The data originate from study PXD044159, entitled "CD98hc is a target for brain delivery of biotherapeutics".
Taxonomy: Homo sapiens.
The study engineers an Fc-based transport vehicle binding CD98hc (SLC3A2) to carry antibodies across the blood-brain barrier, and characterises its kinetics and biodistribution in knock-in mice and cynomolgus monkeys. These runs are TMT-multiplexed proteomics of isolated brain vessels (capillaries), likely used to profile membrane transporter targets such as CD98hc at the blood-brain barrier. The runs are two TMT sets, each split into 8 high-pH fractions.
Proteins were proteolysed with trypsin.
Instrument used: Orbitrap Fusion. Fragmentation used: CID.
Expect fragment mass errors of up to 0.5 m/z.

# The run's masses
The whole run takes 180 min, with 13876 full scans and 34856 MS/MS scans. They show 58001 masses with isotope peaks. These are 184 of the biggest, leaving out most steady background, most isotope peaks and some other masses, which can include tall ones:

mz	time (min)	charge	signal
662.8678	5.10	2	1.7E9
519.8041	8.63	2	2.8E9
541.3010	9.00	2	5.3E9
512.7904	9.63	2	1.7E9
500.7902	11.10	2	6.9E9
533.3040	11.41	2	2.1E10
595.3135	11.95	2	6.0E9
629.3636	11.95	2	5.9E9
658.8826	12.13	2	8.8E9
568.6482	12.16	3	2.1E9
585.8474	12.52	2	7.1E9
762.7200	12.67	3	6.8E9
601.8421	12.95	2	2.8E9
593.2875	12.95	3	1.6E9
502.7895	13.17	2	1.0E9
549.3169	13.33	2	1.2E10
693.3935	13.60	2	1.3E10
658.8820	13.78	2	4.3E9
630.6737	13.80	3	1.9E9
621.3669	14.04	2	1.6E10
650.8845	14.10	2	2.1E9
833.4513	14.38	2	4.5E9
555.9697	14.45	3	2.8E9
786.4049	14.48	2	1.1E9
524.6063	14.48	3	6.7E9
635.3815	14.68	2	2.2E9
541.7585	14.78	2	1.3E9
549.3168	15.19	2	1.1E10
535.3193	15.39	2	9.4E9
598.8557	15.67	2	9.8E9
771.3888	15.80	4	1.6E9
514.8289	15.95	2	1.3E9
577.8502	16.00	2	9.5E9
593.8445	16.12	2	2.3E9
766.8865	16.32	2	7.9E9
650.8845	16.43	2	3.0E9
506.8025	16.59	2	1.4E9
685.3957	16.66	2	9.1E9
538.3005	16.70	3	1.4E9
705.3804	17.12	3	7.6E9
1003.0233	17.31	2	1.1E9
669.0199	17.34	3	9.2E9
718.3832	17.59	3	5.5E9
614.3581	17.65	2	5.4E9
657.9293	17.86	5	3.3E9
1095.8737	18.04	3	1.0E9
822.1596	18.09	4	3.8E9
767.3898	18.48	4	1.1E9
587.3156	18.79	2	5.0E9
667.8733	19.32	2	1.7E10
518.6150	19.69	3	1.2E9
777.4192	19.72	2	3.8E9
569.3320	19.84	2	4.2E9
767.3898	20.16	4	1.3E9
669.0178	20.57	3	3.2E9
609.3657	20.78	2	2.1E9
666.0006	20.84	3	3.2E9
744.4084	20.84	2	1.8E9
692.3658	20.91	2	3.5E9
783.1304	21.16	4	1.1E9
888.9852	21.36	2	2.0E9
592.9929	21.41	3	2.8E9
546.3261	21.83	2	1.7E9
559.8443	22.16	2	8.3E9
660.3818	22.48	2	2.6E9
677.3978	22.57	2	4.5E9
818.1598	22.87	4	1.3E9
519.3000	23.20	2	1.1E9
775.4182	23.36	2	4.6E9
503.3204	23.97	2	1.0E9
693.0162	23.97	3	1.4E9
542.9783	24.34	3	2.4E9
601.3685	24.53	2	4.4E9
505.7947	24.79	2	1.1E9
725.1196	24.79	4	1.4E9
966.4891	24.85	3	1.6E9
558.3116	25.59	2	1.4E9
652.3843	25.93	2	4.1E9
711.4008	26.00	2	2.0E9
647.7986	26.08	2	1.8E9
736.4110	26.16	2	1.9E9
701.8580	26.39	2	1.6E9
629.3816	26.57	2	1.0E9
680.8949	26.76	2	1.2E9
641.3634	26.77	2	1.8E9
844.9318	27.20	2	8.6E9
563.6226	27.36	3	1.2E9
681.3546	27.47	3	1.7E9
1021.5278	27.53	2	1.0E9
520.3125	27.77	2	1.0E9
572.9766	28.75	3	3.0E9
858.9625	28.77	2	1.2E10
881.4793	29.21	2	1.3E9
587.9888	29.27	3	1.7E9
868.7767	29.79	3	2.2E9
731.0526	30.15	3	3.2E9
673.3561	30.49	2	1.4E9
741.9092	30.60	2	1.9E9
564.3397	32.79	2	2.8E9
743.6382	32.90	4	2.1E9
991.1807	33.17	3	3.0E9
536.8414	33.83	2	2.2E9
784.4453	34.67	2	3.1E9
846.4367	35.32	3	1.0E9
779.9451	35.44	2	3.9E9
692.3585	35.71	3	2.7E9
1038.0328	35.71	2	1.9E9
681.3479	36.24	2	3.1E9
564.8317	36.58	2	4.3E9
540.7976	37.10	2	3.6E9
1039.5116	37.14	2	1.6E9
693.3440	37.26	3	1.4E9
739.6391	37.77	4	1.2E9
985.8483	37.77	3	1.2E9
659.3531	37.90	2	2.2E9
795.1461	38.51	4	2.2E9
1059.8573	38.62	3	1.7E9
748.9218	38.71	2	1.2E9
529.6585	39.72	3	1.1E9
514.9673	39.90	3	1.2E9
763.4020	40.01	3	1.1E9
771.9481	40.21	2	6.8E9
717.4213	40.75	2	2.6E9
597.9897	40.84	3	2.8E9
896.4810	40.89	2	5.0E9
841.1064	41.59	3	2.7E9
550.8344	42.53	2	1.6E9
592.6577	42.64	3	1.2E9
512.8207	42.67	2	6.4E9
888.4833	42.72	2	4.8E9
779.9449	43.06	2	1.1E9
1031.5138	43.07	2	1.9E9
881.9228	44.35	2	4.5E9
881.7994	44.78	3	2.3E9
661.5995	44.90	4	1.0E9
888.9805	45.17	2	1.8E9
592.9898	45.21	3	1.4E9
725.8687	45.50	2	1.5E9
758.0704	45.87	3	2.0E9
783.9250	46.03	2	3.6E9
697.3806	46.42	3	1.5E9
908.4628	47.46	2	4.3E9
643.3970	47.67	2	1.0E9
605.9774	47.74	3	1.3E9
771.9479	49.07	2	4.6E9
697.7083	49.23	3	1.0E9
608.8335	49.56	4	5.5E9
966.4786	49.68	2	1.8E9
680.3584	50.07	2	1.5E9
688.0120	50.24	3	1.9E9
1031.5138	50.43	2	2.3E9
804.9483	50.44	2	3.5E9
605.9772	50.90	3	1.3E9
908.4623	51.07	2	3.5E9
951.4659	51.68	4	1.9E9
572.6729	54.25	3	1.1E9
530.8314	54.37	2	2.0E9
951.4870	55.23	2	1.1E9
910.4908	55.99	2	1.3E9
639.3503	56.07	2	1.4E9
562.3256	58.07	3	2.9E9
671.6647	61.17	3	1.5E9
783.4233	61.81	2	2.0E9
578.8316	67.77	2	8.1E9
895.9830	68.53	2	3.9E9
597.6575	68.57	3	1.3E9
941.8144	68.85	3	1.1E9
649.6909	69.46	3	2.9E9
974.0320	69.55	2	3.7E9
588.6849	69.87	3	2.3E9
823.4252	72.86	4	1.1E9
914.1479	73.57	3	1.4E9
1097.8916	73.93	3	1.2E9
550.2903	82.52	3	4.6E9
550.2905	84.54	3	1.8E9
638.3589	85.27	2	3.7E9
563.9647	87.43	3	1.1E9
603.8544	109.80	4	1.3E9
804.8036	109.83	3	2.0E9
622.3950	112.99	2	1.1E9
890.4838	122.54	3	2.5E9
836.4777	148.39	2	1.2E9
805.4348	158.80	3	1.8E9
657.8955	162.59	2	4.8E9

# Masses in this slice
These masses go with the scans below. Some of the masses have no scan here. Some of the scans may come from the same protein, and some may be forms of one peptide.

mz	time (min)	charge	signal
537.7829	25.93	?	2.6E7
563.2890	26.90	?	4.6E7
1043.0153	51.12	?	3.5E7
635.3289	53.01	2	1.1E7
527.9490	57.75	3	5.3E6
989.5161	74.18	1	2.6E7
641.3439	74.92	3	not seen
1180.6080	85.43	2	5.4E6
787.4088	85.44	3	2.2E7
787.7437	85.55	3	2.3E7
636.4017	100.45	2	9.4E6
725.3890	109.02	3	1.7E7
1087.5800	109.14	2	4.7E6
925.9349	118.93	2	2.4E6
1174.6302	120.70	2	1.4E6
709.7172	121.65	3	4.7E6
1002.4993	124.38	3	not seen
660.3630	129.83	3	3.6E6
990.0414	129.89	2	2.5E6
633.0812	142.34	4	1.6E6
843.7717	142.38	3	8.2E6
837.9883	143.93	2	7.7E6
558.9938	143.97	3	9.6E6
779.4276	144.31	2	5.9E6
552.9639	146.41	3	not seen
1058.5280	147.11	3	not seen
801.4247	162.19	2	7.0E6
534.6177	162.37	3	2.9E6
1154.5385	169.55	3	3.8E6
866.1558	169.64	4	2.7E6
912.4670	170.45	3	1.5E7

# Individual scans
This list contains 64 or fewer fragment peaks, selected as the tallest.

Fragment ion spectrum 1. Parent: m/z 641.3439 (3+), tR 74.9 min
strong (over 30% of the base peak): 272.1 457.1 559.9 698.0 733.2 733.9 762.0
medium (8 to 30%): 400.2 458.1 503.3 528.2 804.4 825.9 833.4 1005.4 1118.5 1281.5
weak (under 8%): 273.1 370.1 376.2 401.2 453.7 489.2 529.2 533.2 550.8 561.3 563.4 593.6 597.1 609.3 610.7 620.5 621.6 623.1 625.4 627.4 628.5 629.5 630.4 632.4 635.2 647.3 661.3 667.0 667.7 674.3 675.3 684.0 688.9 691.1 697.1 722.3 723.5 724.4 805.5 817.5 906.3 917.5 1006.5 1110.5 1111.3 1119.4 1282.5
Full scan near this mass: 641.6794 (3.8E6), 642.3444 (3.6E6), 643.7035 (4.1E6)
Assignments:
y2	272.1
y3	400.2
y3 13C	401.2
b8++	453.7
y4	457.1
y4 13C	458.1
b3	489.2
b9++	503.3
y5	528.2
y5 13C	529.2
b10++	559.9
b5	647.3
b12++	698.0
b13++	733.2
b14++	762.0
y7	804.4
y7 13C	805.5
b15++	825.9
b8	906.3
y8	917.5
b9	1005.4
b9 13C	1006.5
b10	1118.5
b10 13C	1119.4
b11	1281.5
b11 13C	1282.5
Putative peptide: [+229.1629]-SATASSGDVLYIAGQPR
Match confidence: 0.99
Runners-up: none
Source protein: Integrin alpha-1 (ITGA1, P56199)

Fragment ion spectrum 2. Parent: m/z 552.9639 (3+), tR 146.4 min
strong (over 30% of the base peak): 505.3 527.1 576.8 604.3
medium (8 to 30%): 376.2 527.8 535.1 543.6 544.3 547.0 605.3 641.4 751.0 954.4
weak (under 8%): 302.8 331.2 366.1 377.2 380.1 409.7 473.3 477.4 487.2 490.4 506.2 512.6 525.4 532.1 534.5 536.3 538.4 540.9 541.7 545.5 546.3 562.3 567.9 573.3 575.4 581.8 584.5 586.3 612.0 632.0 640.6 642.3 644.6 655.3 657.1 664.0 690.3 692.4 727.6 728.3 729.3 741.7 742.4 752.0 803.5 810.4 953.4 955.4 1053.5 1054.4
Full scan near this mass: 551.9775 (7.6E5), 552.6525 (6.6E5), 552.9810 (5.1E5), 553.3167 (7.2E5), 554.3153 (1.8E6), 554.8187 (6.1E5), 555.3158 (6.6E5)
Assignments: -
Putative peptide: none found

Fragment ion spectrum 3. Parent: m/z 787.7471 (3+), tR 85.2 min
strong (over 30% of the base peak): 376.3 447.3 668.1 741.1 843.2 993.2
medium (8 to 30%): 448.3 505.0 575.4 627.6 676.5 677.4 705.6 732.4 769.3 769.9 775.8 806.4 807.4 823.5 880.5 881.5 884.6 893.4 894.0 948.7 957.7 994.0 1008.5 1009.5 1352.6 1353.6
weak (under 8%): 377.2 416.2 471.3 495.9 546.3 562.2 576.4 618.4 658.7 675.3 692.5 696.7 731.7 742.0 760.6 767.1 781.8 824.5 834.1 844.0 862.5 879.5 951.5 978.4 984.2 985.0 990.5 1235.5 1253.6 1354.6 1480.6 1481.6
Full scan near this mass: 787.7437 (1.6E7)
Assignments:
y1	376.3
y1 13C	377.2
y2	447.3
y2 13C	448.3
b3	471.3
y8++	505.0
y3	575.4
y3 13C	576.4
b11-H2O++	618.4
b11++	627.6
b12-H2O++	668.1
y4	676.5
y4 13C	677.4
b13++ or y12++	705.6
b14++	741.1
b6	806.4
b6 13C	807.4
y5	823.5
y5 13C	824.5
b16++	843.2
y6-H2O	862.5
y6	880.5
y6 13C	881.5
b17-H2O++	884.6
b7	893.4
y7	951.5
b18++	957.7
y8-H2O	990.5
b19++	993.2
y8	1008.5
y8 13C	1009.5
b11-H2O	1235.5
b11	1253.6
b12	1352.6
b12 13C	1353.6
b14	1480.6
Putative peptide: [+229.1629]-AAVN[+0.9840]GYSGSDTVGAGFTQAK[+229.1629] as its M+1 isotope
Match confidence: 0.90
Runners-up: none
Source protein: Heat shock 70 kDa protein 12A (HSPA12A, O43301)

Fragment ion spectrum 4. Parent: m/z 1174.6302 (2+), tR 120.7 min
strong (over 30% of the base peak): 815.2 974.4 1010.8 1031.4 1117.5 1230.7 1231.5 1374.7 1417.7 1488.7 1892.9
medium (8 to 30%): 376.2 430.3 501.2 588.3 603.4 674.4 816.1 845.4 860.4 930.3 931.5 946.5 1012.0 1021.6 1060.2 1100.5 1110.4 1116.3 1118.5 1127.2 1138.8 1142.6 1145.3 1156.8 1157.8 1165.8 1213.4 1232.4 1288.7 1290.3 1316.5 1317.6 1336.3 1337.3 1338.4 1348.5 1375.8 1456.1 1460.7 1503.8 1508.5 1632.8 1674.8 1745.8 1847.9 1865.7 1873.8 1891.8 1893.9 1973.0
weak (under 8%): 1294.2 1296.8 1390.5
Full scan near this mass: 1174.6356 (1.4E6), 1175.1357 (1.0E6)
Assignments:
y1	376.2
b2	430.3
b3	501.2
b4	588.3
y3	603.4
y4	674.4
b6	845.4
y5	860.4
y6	931.5
a7	946.5
b7	974.4
b8	1031.4
b9-H2O or y8-NH3	1100.5
y8	1117.5
b9	1118.5
precursor-H2O++	1165.8
y9	1230.7
b11	1288.7
y10	1317.6
y11	1374.7
y11 13C	1375.8
b12	1417.7
a13	1460.7
b13	1488.7
y12	1503.8
y13	1632.8
b14	1674.8
b15	1745.8
y15	1847.9
b16	1873.8
b17	1973.0
Putative peptide: [+229.1629]-SLASQEEGSLGEAWAQVK[+229.1629]
Match confidence: 0.99
Runners-up: none
Source protein: Growth arrest-specific protein 7 (GAS7, O60861)

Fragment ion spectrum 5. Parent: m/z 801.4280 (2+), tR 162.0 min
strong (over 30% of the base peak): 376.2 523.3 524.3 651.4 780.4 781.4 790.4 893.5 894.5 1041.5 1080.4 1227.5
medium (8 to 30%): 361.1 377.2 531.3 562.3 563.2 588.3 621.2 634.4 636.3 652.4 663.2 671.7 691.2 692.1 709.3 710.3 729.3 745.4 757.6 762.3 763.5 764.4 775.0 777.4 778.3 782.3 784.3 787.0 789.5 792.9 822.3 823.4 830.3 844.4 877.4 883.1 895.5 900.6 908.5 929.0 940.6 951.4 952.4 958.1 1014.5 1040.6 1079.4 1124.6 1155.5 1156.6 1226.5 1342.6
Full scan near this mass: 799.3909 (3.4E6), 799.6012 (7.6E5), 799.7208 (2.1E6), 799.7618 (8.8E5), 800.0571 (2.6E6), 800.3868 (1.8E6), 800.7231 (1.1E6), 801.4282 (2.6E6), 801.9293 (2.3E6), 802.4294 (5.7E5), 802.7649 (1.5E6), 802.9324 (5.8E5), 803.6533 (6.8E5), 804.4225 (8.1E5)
Assignments:
y1	376.2
y1 13C	377.2
y2	523.3
b5	562.3
y3-NH3	634.4
y3	651.4
y3 13C	652.4
b6-H2O	691.2
b6	709.3
y4	780.4
b7	822.3
y5	893.5
b8	951.4
y6	1040.6
b9	1079.4
y7	1155.5
b10	1226.5
Putative peptide: IFGEDFIEQFK[+229.1629]
Match confidence: 0.99
Runners-up: none
Source protein: Heat shock 70 kDa protein 12A (HSPA12A, O43301)

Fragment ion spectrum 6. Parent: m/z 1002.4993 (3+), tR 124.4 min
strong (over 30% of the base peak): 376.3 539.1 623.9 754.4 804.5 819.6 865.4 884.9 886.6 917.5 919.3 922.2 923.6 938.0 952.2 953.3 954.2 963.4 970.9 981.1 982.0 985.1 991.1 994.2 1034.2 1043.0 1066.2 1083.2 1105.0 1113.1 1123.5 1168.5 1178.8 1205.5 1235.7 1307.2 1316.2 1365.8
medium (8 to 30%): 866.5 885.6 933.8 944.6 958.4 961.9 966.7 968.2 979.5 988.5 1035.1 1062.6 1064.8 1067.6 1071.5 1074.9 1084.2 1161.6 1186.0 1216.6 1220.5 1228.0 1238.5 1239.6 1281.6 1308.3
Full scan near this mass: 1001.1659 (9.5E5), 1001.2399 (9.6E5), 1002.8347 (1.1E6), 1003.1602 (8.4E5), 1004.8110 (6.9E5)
Assignments:
y1	376.3
y2	539.1
y6	865.4
y6 13C	866.5
b15++	884.9
b7	919.3
y7	922.2
y18++ or b17++	970.9
y9 or b8	1066.2
b20++	1071.5
y10	1123.5
y11-NH3	1220.5
b10	1281.6
Putative peptide: [+229.1629]-SAESSLDFSQSSSLLNGGSGPGGDYK[+229.1629]
Match confidence: 0.90
Runners-up: none
Source protein: Neurofilament medium polypeptide (NEFM, P07197)

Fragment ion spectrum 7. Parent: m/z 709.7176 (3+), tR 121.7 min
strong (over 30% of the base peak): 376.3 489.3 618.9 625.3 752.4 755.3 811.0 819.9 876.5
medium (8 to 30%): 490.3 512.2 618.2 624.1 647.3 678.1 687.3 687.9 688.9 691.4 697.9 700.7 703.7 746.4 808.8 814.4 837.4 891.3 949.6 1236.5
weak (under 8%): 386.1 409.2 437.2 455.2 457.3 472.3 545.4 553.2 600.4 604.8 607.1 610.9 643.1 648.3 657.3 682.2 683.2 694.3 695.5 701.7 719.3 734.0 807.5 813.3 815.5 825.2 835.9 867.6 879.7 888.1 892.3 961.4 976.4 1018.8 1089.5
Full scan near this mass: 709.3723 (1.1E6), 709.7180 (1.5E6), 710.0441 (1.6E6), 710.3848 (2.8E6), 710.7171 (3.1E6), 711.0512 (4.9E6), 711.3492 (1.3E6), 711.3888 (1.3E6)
Assignments:
y1	376.3
y2	489.3
y2 13C	490.3
b7++	545.4
b8++	618.9
b9++	647.3
y9++	657.3
precursor-H2O+++	703.7
y4	719.3
b11-H2O++	746.4
b11++	755.3
b12-H2O++	811.0
b5	814.4
b5 13C	815.5
b12++	819.9
b13++	876.5
y6	891.3
y6 13C	892.3
b6	961.4
b7	1089.5
b8	1236.5
Putative peptide: [+229.1629]-EIQTLM[+15.9949]QFGDTEIK[+229.1629]
Match confidence: 0.99
Runners-up: none
Source protein: Heat shock 70 kDa protein 12A (HSPA12A, O43301)

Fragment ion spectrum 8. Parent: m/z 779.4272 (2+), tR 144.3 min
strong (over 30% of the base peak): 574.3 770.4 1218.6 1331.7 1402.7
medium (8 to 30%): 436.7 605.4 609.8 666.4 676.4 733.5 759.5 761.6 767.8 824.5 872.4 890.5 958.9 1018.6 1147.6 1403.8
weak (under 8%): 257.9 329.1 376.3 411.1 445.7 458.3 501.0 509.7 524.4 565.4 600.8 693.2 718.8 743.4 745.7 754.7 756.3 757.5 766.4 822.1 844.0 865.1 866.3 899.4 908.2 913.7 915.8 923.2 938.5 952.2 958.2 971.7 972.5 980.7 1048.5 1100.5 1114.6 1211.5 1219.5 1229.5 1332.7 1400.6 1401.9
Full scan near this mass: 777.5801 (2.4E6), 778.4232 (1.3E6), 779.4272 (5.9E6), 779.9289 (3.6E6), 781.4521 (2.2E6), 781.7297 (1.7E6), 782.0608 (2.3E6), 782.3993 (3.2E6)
Assignments:
b1	329.1
y4	411.1
b2	458.3
b3	605.4
b4	676.4
b5-H2O	759.5
precursor-H2O++	770.4
b6-H2O	872.4
b6	890.5
b7	1018.6
y10	1100.5
b8	1147.6
y11-H2O	1211.5
b9	1218.6
b9 13C	1219.5
y11	1229.5
b10	1331.7
b10 13C	1332.7
b11	1402.7
b11 13C	1403.8
Putative peptide: [+229.1629]-VEFATLQEALAH
Match confidence: 0.99
Runners-up: none
Source protein: Nuclear mitotic apparatus protein 1 (NUMA1, Q14980)

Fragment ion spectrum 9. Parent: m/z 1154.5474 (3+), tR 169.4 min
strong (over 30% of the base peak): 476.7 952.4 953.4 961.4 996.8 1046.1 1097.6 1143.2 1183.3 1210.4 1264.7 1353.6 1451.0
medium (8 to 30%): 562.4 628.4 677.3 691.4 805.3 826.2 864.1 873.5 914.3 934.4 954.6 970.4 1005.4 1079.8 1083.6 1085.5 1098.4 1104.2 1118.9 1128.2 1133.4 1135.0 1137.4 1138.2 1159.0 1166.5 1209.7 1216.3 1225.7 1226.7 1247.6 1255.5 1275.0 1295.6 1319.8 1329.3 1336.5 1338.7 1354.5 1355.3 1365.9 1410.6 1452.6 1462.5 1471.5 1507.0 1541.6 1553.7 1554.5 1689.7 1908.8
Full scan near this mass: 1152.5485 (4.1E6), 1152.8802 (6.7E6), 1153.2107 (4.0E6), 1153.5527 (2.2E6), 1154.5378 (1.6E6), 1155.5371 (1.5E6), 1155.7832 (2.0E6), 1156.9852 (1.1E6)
Assignments:
y3	562.4
y9++	677.3
y4	691.4
y5	805.3
b5	826.2
b14++	873.5
y6	934.4
y14++	961.4
b7	970.4
b16-H2O++	996.8
b16++	1005.4
b17-H2O++	1046.1
y7	1097.6
y7 13C	1098.4
b18++	1118.9
b9	1166.5
b19++	1183.3
y8	1225.7
b20-H2O++	1255.5
b20++	1264.7
y20++	1275.0
b10	1295.6
b21++	1329.3
y9-NH3	1336.5
y9	1353.6
y9 13C	1354.5
b11	1410.6
b23++	1451.0
y10	1452.6
b12	1541.6
y11	1553.7
y11 13C	1554.5
b15	1908.8
Putative peptide: [+229.1629]-NSM[+15.9949]TFSGPVEDMFGYTVQQYENEEGK[+229.1629]
Match confidence: 0.90
Runners-up: none
Source protein: Integrin alpha-1 (ITGA1, P56199)

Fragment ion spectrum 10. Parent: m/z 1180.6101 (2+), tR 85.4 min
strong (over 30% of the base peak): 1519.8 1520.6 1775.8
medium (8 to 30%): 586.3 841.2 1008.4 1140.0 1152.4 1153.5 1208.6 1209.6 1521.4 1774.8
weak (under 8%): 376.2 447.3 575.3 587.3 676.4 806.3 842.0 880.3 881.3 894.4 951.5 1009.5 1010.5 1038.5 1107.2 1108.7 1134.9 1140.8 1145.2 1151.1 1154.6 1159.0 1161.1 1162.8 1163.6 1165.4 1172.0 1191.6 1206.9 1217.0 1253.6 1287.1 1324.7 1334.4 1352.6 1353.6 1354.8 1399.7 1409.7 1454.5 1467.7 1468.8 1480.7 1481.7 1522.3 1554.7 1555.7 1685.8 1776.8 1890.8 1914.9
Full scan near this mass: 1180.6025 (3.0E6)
Assignments:
y1	376.2
y2	447.3
y3	575.3
b4	586.3
b4 13C	587.3
y4	676.4
b6	806.3
y6	880.3
y7	951.5
y8	1008.4
b10	1152.4
b10 13C	1153.5
y10-NH3	1191.6
y10	1208.6
b11	1253.6
b12	1352.6
y13	1467.7
b14	1480.7
b15-H2O	1519.8
b15-NH3	1520.6
b15-NH3 13C	1521.4
y14	1554.7
y16	1774.8
Putative peptide: [+229.1629]-AAVN[+0.9840]GYSGSDTVGAGFTQAK[+229.1629]
Match confidence: 0.95
Runners-up: none
Source protein: Heat shock 70 kDa protein 12A (HSPA12A, O43301)

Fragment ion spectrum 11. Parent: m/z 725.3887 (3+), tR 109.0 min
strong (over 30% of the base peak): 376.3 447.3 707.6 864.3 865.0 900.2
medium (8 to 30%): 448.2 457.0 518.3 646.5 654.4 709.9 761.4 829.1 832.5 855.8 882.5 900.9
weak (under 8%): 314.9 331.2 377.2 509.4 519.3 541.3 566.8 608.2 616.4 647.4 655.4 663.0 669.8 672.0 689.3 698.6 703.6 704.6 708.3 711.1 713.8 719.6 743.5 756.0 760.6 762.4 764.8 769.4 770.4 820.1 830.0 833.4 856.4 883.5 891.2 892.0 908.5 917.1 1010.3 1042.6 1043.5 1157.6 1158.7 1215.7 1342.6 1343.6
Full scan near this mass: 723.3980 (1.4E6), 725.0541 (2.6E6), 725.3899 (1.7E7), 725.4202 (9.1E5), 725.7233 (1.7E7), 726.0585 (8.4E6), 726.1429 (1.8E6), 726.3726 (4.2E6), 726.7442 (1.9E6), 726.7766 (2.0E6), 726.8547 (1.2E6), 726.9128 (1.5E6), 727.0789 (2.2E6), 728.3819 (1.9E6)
Assignments:
b1	331.2
y1	376.3
y1 13C	377.2
y2	447.3
y2 13C	448.2
y8++	509.4
y3	518.3
y3 13C	519.3
b3	541.3
y9++	566.8
y4	646.5
b4	654.4
b4 13C	655.4
b10++	672.0
y11++	703.6
b11++	707.6
y5	761.4
y5 13C	762.4
b5	769.4
b5 13C	770.4
b13++	829.1
y6	832.5
y6 13C	833.4
b14++	864.3
b6	882.5
b6 13C	883.5
b15++	900.2
b7	1042.6
b7 13C	1043.5
b8	1157.6
b8 13C	1158.7
b10	1342.6
Putative peptide: [+229.1629]-TPLIDLC[+57.0215]DGQADQAAK[+229.1629]
Match confidence: 0.99
Runners-up: none
Source protein: Constitutive coactivator of PPAR-gamma-like protein 1 (FAM120A, Q9NZB2)

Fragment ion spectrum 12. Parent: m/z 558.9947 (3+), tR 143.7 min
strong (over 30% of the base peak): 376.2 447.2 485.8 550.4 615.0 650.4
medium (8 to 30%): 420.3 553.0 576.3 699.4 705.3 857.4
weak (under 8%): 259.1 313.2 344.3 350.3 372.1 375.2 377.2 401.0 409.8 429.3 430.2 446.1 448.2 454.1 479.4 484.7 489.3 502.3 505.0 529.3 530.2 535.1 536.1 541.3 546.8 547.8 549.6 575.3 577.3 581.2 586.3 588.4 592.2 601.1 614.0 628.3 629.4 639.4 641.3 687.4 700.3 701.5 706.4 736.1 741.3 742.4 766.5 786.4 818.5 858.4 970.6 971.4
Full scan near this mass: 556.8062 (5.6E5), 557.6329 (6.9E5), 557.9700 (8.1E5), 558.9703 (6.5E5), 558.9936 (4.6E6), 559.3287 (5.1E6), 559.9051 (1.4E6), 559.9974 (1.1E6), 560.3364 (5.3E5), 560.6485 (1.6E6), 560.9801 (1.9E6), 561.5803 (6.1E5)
Assignments:
y1	376.2
y1 13C	377.2
y5++	409.8
b6-H2O++	420.3
y2	447.2
y2 13C	448.2
b7++	485.8
b8-H2O++	541.3
b8++	550.4
precursor-H2O+++	553.0
y3	576.3
y3 13C	577.3
b9++	615.0
b10-H2O++	641.3
b10++	650.4
b4	699.4
b4 13C	700.3
y4	705.3
y4 13C	706.4
b5	786.4
y5	818.5
b6	857.4
b6 13C	858.4
b7	970.6
b7 13C	971.4
Putative peptide: [+229.1629]-ENLISALEEAK[+229.1629]
Match confidence: 0.99
Runners-up: none
Source protein: Trifunctional purine biosynthetic protein adenosine-3 (GART, P22102)

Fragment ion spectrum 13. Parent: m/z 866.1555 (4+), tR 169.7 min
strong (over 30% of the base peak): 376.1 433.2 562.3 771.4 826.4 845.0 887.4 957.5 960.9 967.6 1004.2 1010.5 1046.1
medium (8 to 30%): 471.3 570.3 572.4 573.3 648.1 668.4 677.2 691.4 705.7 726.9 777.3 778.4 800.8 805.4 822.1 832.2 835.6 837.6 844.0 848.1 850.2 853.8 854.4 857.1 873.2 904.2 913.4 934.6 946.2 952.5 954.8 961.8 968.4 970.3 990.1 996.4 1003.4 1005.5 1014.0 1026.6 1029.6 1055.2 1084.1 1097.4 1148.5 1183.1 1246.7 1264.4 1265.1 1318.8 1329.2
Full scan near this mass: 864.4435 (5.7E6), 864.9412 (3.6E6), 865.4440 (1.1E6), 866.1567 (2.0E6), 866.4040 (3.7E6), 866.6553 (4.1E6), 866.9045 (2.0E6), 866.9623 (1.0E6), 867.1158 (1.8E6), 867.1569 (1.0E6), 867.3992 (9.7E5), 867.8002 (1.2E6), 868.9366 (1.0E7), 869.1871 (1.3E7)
Same neutral mass as scan 9, at another charge and at about the same time. The peaks in common include scan 9's b19++, b20++, b21++, y3, y4, y5, y6 and y7.
Assignments:
y1	376.1
y2	433.2
y3	562.3
y4	691.4
y10++	726.9
b12++	771.4
y11++	777.3
y5	805.4
b5	826.4
b13++	845.0
y13++	887.4
b6	913.4
y6	934.6
b15++	954.8
y14++	960.9
b7	970.3
b16-H2O++	996.4
b16++	1005.5
y15++	1026.6
b17-H2O++	1046.1
b17++	1055.2
y16++	1084.1
y7	1097.4
y17++ or b9-H2O	1148.5
b19++	1183.1
y19++	1246.7
b20++	1264.4
y21++	1318.8
b21++	1329.2
Putative peptide: [+229.1629]-NSM[+15.9949]TFSGPVEDMFGYTVQQYENEEGK[+229.1629]
Match confidence: 0.99
Runners-up: none
Source protein: Integrin alpha-1 (ITGA1, P56199)

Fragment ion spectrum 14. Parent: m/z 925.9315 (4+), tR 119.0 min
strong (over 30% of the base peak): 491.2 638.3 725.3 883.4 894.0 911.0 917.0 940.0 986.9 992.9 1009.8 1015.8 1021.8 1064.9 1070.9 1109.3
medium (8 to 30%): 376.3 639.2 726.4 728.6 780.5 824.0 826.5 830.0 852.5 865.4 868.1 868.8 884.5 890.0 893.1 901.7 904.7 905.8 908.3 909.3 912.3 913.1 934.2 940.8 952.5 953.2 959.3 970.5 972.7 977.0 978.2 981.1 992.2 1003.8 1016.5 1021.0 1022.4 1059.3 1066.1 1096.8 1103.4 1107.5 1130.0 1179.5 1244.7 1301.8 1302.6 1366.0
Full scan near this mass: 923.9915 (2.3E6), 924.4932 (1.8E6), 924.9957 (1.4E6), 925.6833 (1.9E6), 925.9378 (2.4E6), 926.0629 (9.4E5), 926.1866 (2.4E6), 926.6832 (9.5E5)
Assignments:
y1	376.3
y2	491.2
y3	638.3
y3 13C	639.2
y4	725.3
y4 13C	726.4
y5	826.5
b12++	852.5
y6-H2O	865.4
y6	883.4
y6 13C	884.5
b21+++	911.0
b22+++	940.0
y7-H2O	952.5
y7	970.5
b15++	1021.0
b25+++	1021.8
b18++	1179.5
b20++	1301.8
Putative peptide: [+229.1629]-MTVAHMWFDNQIHEADTTEDQSGTSFDK[+229.1629] as its M+1 isotope
Match confidence: 0.45
Runners-up: [+229.1629]-MTVAHMWFDNQIHEADTTEDQ[+0.9840]SGTSFDK[+229.1629], 0.25; [+229.1629]-MTVAHMWFDN[+0.9840]QIHEADTTEDQSGTSFDK[+229.1629], 0.05
Source protein: Sodium/potassium-transporting ATPase subunit alpha-3 (ATP1A3, P13637), if the peptide is right

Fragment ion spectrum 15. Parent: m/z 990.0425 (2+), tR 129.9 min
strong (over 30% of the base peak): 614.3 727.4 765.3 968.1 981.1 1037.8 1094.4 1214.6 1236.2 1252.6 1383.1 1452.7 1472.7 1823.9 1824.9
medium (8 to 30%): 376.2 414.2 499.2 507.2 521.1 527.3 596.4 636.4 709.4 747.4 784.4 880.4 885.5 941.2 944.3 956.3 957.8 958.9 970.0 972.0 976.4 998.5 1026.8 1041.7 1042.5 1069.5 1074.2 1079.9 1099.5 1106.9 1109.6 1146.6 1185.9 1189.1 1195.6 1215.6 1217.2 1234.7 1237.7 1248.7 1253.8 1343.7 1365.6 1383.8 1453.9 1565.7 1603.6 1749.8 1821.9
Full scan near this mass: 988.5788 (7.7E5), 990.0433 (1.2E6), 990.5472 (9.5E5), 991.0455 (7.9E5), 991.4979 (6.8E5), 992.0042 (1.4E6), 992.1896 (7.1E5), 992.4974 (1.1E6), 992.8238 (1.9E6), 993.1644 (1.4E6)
Assignments:
y1	376.2
b2	414.2
a3	499.2
y2	507.2
b3	527.3
b4-H2O	596.4
b4	614.3
y3	636.4
b5-H2O	709.4
b5	727.4
y4-H2O	747.4
y4	765.3
b6	784.4
y5	880.4
b7	885.5
precursor-H2O++	981.1
b8	998.5
y7	1094.4
b9	1099.5
y8	1195.6
b10	1214.6
b10 13C	1215.6
y9	1252.6
y9 13C	1253.8
b11	1343.7
y10	1365.6
y11	1452.7
b12	1472.7
y12	1565.7
b13	1603.6
Putative peptide: [+229.1629]-PSLSLGTITDEEMK[+229.1629]
Match confidence: 0.99
Runners-up: none
Source protein: Nuclear mitotic apparatus protein 1 (NUMA1, Q14980)

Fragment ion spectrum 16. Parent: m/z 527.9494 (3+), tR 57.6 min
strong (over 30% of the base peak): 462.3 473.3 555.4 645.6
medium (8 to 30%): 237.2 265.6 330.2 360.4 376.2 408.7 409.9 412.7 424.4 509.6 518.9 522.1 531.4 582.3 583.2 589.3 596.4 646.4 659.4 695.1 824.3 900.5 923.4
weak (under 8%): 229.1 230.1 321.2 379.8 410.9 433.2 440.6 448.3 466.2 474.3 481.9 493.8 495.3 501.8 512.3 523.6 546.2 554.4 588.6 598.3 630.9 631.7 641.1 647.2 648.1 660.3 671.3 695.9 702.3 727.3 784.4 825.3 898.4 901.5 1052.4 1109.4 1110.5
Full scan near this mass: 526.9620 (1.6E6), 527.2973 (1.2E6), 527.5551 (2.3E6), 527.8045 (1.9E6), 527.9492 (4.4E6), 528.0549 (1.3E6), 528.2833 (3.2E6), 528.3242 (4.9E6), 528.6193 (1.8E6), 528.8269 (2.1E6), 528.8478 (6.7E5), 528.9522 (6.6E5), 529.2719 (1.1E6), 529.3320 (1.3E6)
Assignments:
y2++	237.2
y4++	330.2
y1	376.2
b5++	462.3
y2	473.3
y2 13C	474.3
precursor-H2O+++	522.1
b7++	555.4
b3-H2O	582.3
y4	659.4
y4 13C	660.3
b5	923.4
b7	1109.4
Putative peptide: [+229.1629]-LEQYC[+57.0215]GEPK[+229.1629]
Match confidence: 0.95
Runners-up: none
Source protein: Tetratricopeptide repeat protein 31 (TTC31, Q49AM3)

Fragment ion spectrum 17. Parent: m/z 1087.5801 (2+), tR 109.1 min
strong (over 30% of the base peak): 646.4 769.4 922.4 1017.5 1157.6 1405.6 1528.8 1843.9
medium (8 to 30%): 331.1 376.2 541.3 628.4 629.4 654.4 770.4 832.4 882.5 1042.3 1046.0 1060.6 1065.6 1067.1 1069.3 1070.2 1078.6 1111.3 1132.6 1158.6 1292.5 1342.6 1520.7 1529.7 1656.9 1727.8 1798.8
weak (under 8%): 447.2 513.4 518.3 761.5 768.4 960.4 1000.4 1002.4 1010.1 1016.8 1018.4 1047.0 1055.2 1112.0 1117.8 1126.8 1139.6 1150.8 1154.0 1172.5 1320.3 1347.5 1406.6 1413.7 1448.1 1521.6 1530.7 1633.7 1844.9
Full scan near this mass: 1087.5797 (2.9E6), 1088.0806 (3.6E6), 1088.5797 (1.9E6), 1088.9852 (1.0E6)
Same neutral mass as scan 11, in a different charge state and at about the same time. Shared peaks include scan 11's b8, b10, y1, y2, y3, y4, y5 and y6.
Assignments:
b1	331.1
y1	376.2
y2	447.2
a3	513.4
y3	518.3
b3	541.3
y4-H2O	628.4
y4-NH3	629.4
y4	646.4
b4	654.4
y5	761.5
b5	769.4
b5 13C	770.4
y6	832.4
b6	882.5
y15++	922.4
y7	960.4
y8-NH3	1000.4
y8	1017.5
y8 13C	1018.4
precursor-H2O++	1078.6
y9	1132.6
b8-H2O	1139.6
b8	1157.6
b8 13C	1158.6
y10	1292.5
b10	1342.6
y11	1405.6
y11 13C	1406.6
b11	1413.7
y12	1520.7
y12 13C	1521.6
b12	1528.8
b12 13C	1529.7
y13	1633.7
b13	1656.9
b14	1727.8
b15	1798.8
y15	1843.9
y15 13C	1844.9
Putative peptide: [+229.1629]-TPLIDLC[+57.0215]DGQADQAAK[+229.1629]
Match confidence: 0.99
Runners-up: none
Source protein: Constitutive coactivator of PPAR-gamma-like protein 1 (FAM120A, Q9NZB2)

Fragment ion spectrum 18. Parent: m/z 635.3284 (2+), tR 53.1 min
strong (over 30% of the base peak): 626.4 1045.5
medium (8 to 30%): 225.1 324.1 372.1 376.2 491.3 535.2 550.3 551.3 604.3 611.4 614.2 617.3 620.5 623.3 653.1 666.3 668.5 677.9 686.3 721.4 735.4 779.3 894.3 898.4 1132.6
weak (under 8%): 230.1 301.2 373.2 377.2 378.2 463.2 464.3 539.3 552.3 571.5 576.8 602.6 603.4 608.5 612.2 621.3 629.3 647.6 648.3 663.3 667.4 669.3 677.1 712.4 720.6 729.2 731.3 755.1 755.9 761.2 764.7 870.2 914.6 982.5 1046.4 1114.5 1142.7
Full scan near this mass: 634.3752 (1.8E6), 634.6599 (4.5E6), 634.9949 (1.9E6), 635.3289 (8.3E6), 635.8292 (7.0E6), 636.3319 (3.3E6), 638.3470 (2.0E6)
Assignments:
b2	225.1
b3	372.1
y1	376.2
y1 13C	377.2
y2	491.3
b4	535.2
y3	604.3
precursor-H2O++	626.4
b5-H2O	648.3
b5	666.3
b5 13C	667.4
y4	735.4
b6-H2O	761.2
b6	779.3
b7	894.3
y5	898.4
y6	1045.5
y6 13C	1046.4
y7-H2O	1114.5
y7	1132.6
Putative peptide: HSFYMLDK[+229.1629]
Match confidence: 0.99
Runners-up: none
Source protein: Integrin alpha-1 (ITGA1, P56199)

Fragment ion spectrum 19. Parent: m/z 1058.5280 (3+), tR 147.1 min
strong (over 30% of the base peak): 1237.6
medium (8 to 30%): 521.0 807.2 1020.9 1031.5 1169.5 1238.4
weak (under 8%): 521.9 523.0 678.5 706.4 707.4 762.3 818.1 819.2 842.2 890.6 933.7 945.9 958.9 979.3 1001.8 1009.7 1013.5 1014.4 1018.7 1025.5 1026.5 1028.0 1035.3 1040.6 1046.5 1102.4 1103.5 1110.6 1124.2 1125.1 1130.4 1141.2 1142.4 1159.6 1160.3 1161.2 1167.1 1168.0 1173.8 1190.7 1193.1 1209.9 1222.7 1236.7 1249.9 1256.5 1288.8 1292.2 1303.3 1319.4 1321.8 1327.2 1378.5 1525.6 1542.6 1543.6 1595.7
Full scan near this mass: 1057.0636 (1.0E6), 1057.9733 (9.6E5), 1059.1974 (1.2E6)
Assignments:
y7	1031.5
y19++	1110.6
b14-H2O	1238.4
b14	1256.5
Putative peptide: LLEGDGGPNTGGMGAYC[+57.0215]PAPQVSNDLLLK[+229.1629]
Match confidence: 0.65
Runners-up: none
Source protein: Trifunctional purine biosynthetic protein adenosine-3 (GART, P22102), if the peptide is right

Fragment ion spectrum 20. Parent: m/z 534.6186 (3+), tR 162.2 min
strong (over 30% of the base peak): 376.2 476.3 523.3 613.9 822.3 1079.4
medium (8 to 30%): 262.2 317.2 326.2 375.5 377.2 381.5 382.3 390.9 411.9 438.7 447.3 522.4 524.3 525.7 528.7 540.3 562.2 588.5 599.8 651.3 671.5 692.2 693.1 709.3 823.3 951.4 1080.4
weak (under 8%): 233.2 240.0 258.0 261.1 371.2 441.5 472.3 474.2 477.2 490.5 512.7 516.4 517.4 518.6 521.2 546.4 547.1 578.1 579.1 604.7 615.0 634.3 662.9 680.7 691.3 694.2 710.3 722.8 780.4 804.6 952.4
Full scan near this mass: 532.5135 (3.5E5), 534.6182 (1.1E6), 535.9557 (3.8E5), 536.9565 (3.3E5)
Same neutral mass as scan 5, in a different charge state and at about the same time. Recurring here: scan 5's b6, b7, b8, b9, y1, y2, y3 and y4.
Assignments:
b2	261.1
y2++	262.2
y3++	326.2
y1	376.2
y1 13C	377.2
y4++	390.9
b7++	411.9
y5-NH3++ or y5-H2O++	438.7
y5++ or b4	447.3
b8++	476.3
y2	523.3
y2 13C	524.3
precursor-H2O+++	528.7
b9++	540.3
b5	562.2
b10-H2O++	604.7
b10++	613.9
y3	651.3
y9++	671.5
b6-H2O	691.3
b6	709.3
b6 13C	710.3
y4	780.4
b7	822.3
b7 13C	823.3
b8	951.4
b8 13C	952.4
b9	1079.4
b9 13C	1080.4
Putative peptide: IFGEDFIEQFK[+229.1629]
Match confidence: 0.99
Runners-up: none
Source protein: Heat shock 70 kDa protein 12A (HSPA12A, O43301)

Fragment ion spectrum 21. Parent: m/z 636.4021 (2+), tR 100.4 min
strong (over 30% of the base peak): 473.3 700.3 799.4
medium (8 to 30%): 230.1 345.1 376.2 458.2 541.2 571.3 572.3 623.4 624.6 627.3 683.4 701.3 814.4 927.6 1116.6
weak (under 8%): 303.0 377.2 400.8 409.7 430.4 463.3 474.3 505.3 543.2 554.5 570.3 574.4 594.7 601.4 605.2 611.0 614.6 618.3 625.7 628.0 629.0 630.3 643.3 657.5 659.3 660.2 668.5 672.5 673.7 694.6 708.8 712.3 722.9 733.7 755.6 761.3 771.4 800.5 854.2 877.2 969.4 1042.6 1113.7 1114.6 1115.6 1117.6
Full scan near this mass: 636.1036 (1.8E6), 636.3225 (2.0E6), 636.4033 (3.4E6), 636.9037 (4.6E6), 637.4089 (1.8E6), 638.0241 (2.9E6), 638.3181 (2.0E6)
Assignments:
b1	345.1
y1	376.2
y1 13C	377.2
b2	458.2
y2	473.3
y2 13C	474.3
a3	543.2
b3	571.3
y3	572.3
precursor-H2O++	627.3
y4-H2O	683.4
b4	700.3
y4	701.3
a5	771.4
b5	799.4
b5 13C	800.5
y5	814.4
y6	927.6
Putative peptide: [+229.1629]-DLLEVPK[+229.1629]
Match confidence: 0.99
Runners-up: none
Source protein: Leiomodin-1 (LMOD1, P29536)

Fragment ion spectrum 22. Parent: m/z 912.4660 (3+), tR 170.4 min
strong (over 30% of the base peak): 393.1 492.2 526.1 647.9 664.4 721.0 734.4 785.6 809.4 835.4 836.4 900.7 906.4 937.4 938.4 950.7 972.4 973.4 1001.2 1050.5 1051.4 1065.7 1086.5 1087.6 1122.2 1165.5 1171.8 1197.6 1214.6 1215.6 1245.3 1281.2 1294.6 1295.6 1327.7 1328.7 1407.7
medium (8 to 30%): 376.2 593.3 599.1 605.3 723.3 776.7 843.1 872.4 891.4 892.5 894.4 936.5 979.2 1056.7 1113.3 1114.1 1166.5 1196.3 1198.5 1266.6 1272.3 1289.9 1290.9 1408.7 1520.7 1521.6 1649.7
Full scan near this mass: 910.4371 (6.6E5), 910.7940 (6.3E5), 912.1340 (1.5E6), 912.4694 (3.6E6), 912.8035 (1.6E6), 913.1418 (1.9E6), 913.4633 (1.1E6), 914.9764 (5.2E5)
Assignments:
y3-NH3	376.2
y3	393.1
y4 or b2	492.2
b3	593.3
y5	605.3
y11++	664.4
y12++	721.0
y6	734.4
y13++	785.6
b5	809.4
y7	835.4
y7 13C	836.4
y14++	843.1
precursor-H2O+++	906.4
b6	937.4
b6 13C	938.4
b14++	950.7
y8	972.4
y8 13C	973.4
b15++	1001.2
b7	1050.5
b7 13C	1051.4
b16-H2O++	1056.7
b16++	1065.7
y9	1086.5
y9 13C	1087.6
y19++ or b17++	1122.2
b8	1165.5
b8 13C	1166.5
b18++	1171.8
y10	1214.6
y10 13C	1215.6
b19++	1245.3
a9	1266.6
b9	1294.6
b9 13C	1295.6
y11	1327.7
y11 13C	1328.7
b10	1407.7
b10 13C	1408.7
b11	1520.7
b11 13C	1521.6
Putative peptide: [+229.1629]-DFTSEQIDEILQNHTEIVFAR as its M+1 isotope
Match confidence: 0.80
Runners-up: none
Source protein: Sodium/potassium-transporting ATPase subunit alpha-3 (ATP1A3, P13637), if the peptide is right

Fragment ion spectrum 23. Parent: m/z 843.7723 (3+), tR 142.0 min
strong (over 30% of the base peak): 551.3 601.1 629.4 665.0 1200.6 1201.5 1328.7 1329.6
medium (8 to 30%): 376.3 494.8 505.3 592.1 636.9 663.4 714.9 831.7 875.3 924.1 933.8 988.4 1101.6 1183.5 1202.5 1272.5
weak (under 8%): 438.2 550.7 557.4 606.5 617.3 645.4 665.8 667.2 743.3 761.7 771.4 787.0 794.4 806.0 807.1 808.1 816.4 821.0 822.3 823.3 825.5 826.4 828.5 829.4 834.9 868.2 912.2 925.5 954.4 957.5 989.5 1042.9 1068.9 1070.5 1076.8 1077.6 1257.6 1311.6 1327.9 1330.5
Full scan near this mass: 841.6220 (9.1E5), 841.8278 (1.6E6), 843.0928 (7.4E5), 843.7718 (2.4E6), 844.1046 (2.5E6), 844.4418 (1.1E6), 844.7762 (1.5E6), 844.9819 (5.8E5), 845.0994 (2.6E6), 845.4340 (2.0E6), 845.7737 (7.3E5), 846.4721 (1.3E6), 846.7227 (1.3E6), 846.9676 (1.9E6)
Assignments:
y1	376.3
b7++	494.8
y2	505.3
b8++	551.3
b9++	601.1
y3	606.5
b10++	629.4
y9++	636.9
y4-H2O	645.4
y4	663.4
b11++	665.0
y11++	714.9
y12++	771.4
b13++	787.0
y5	794.4
b6	875.3
b15++ or y15-NH3++	933.8
y6	957.5
b7	988.4
b7 13C	989.5
b18++	1077.6
b8	1101.6
y8-H2O	1183.5
b9	1200.6
y8	1201.5
y8 13C	1202.5
b10	1257.6
y9	1272.5
b11	1328.7
Putative peptide: [+229.1629]-DSNTDILLVGAPM[+15.9949]YMGTEK[+229.1629]
Match confidence: 0.99
Runners-up: none
Source protein: Integrin alpha-1 (ITGA1, P56199)

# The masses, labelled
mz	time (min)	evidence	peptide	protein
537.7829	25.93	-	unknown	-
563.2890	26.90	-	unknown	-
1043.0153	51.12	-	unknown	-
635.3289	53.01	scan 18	HSFYMLDK[+229.1629]	ITGA1
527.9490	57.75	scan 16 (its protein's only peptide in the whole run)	[+229.1629]-LEQYC[+57.0215]GEPK[+229.1629]	TTC31 (rests on one peptide)
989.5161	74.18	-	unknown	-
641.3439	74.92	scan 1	[+229.1629]-SATASSGDVLYIAGQPR	ITGA1
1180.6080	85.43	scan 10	[+229.1629]-AAVN[+0.9840]GYSGSDTVGAGFTQAK[+229.1629]	HSPA12A
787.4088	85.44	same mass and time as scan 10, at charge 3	[+229.1629]-AAVN[+0.9840]GYSGSDTVGAGFTQAK[+229.1629]	HSPA12A
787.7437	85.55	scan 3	[+229.1629]-AAVN[+0.9840]GYSGSDTVGAGFTQAK[+229.1629] as its M+1 isotope	HSPA12A
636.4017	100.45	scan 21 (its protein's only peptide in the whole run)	[+229.1629]-DLLEVPK[+229.1629]	LMOD1 (rests on one peptide)
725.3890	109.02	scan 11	[+229.1629]-TPLIDLC[+57.0215]DGQADQAAK[+229.1629]	FAM120A
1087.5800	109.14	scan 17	[+229.1629]-TPLIDLC[+57.0215]DGQADQAAK[+229.1629]	FAM120A
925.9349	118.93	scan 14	[+229.1629]-MTVAHMWFDNQIHEADTTEDQSGTSFDK[+229.1629] as its M+1 isotope (only a guess)	ATP1A3, if the peptide is right
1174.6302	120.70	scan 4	[+229.1629]-SLASQEEGSLGEAWAQVK[+229.1629]	GAS7
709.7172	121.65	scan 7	[+229.1629]-EIQTLM[+15.9949]QFGDTEIK[+229.1629]	HSPA12A
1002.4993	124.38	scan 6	[+229.1629]-SAESSLDFSQSSSLLNGGSGPGGDYK[+229.1629]	NEFM
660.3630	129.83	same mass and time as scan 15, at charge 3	[+229.1629]-PSLSLGTITDEEMK[+229.1629]	NUMA1
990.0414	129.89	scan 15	[+229.1629]-PSLSLGTITDEEMK[+229.1629]	NUMA1
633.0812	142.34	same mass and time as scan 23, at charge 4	[+229.1629]-DSNTDILLVGAPM[+15.9949]YMGTEK[+229.1629]	ITGA1
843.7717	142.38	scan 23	[+229.1629]-DSNTDILLVGAPM[+15.9949]YMGTEK[+229.1629]	ITGA1
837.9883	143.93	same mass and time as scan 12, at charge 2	[+229.1629]-ENLISALEEAK[+229.1629]	GART
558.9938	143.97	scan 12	[+229.1629]-ENLISALEEAK[+229.1629]	GART
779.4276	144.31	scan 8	[+229.1629]-VEFATLQEALAH	NUMA1
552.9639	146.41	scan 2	unknown	-
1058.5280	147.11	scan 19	LLEGDGGPNTGGMGAYC[+57.0215]PAPQVSNDLLLK[+229.1629] (uncertain)	GART, if the peptide is right
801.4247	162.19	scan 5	IFGEDFIEQFK[+229.1629]	HSPA12A
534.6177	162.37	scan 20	IFGEDFIEQFK[+229.1629]	HSPA12A
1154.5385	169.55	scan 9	[+229.1629]-NSM[+15.9949]TFSGPVEDMFGYTVQQYENEEGK[+229.1629]	ITGA1
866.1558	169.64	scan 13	[+229.1629]-NSM[+15.9949]TFSGPVEDMFGYTVQQYENEEGK[+229.1629]	ITGA1
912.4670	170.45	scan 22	[+229.1629]-DFTSEQIDEILQNHTEIVFAR as its M+1 isotope (uncertain)	ATP1A3, if the peptide is right

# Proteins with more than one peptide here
- Scans 1, 9, 13, 18 and 23: 4 peptides of Integrin alpha-1 (ITGA1, P56199). These scans cover residues 35-60, 442-458, 502-520 and 759-766 of its 1179 residues.
- Scans 3, 5, 7, 10 and 20: 3 peptides of Heat shock 70 kDa protein 12A (HSPA12A, O43301). These scans cover residues 261-280, 362-372 and 641-654 of its 675 residues.
- Scans 8 and 15: 2 peptides of Nuclear mitotic apparatus protein 1 (NUMA1, Q14980). These scans cover residues 1043-1054 and 1944-1957 of its 2115 residues.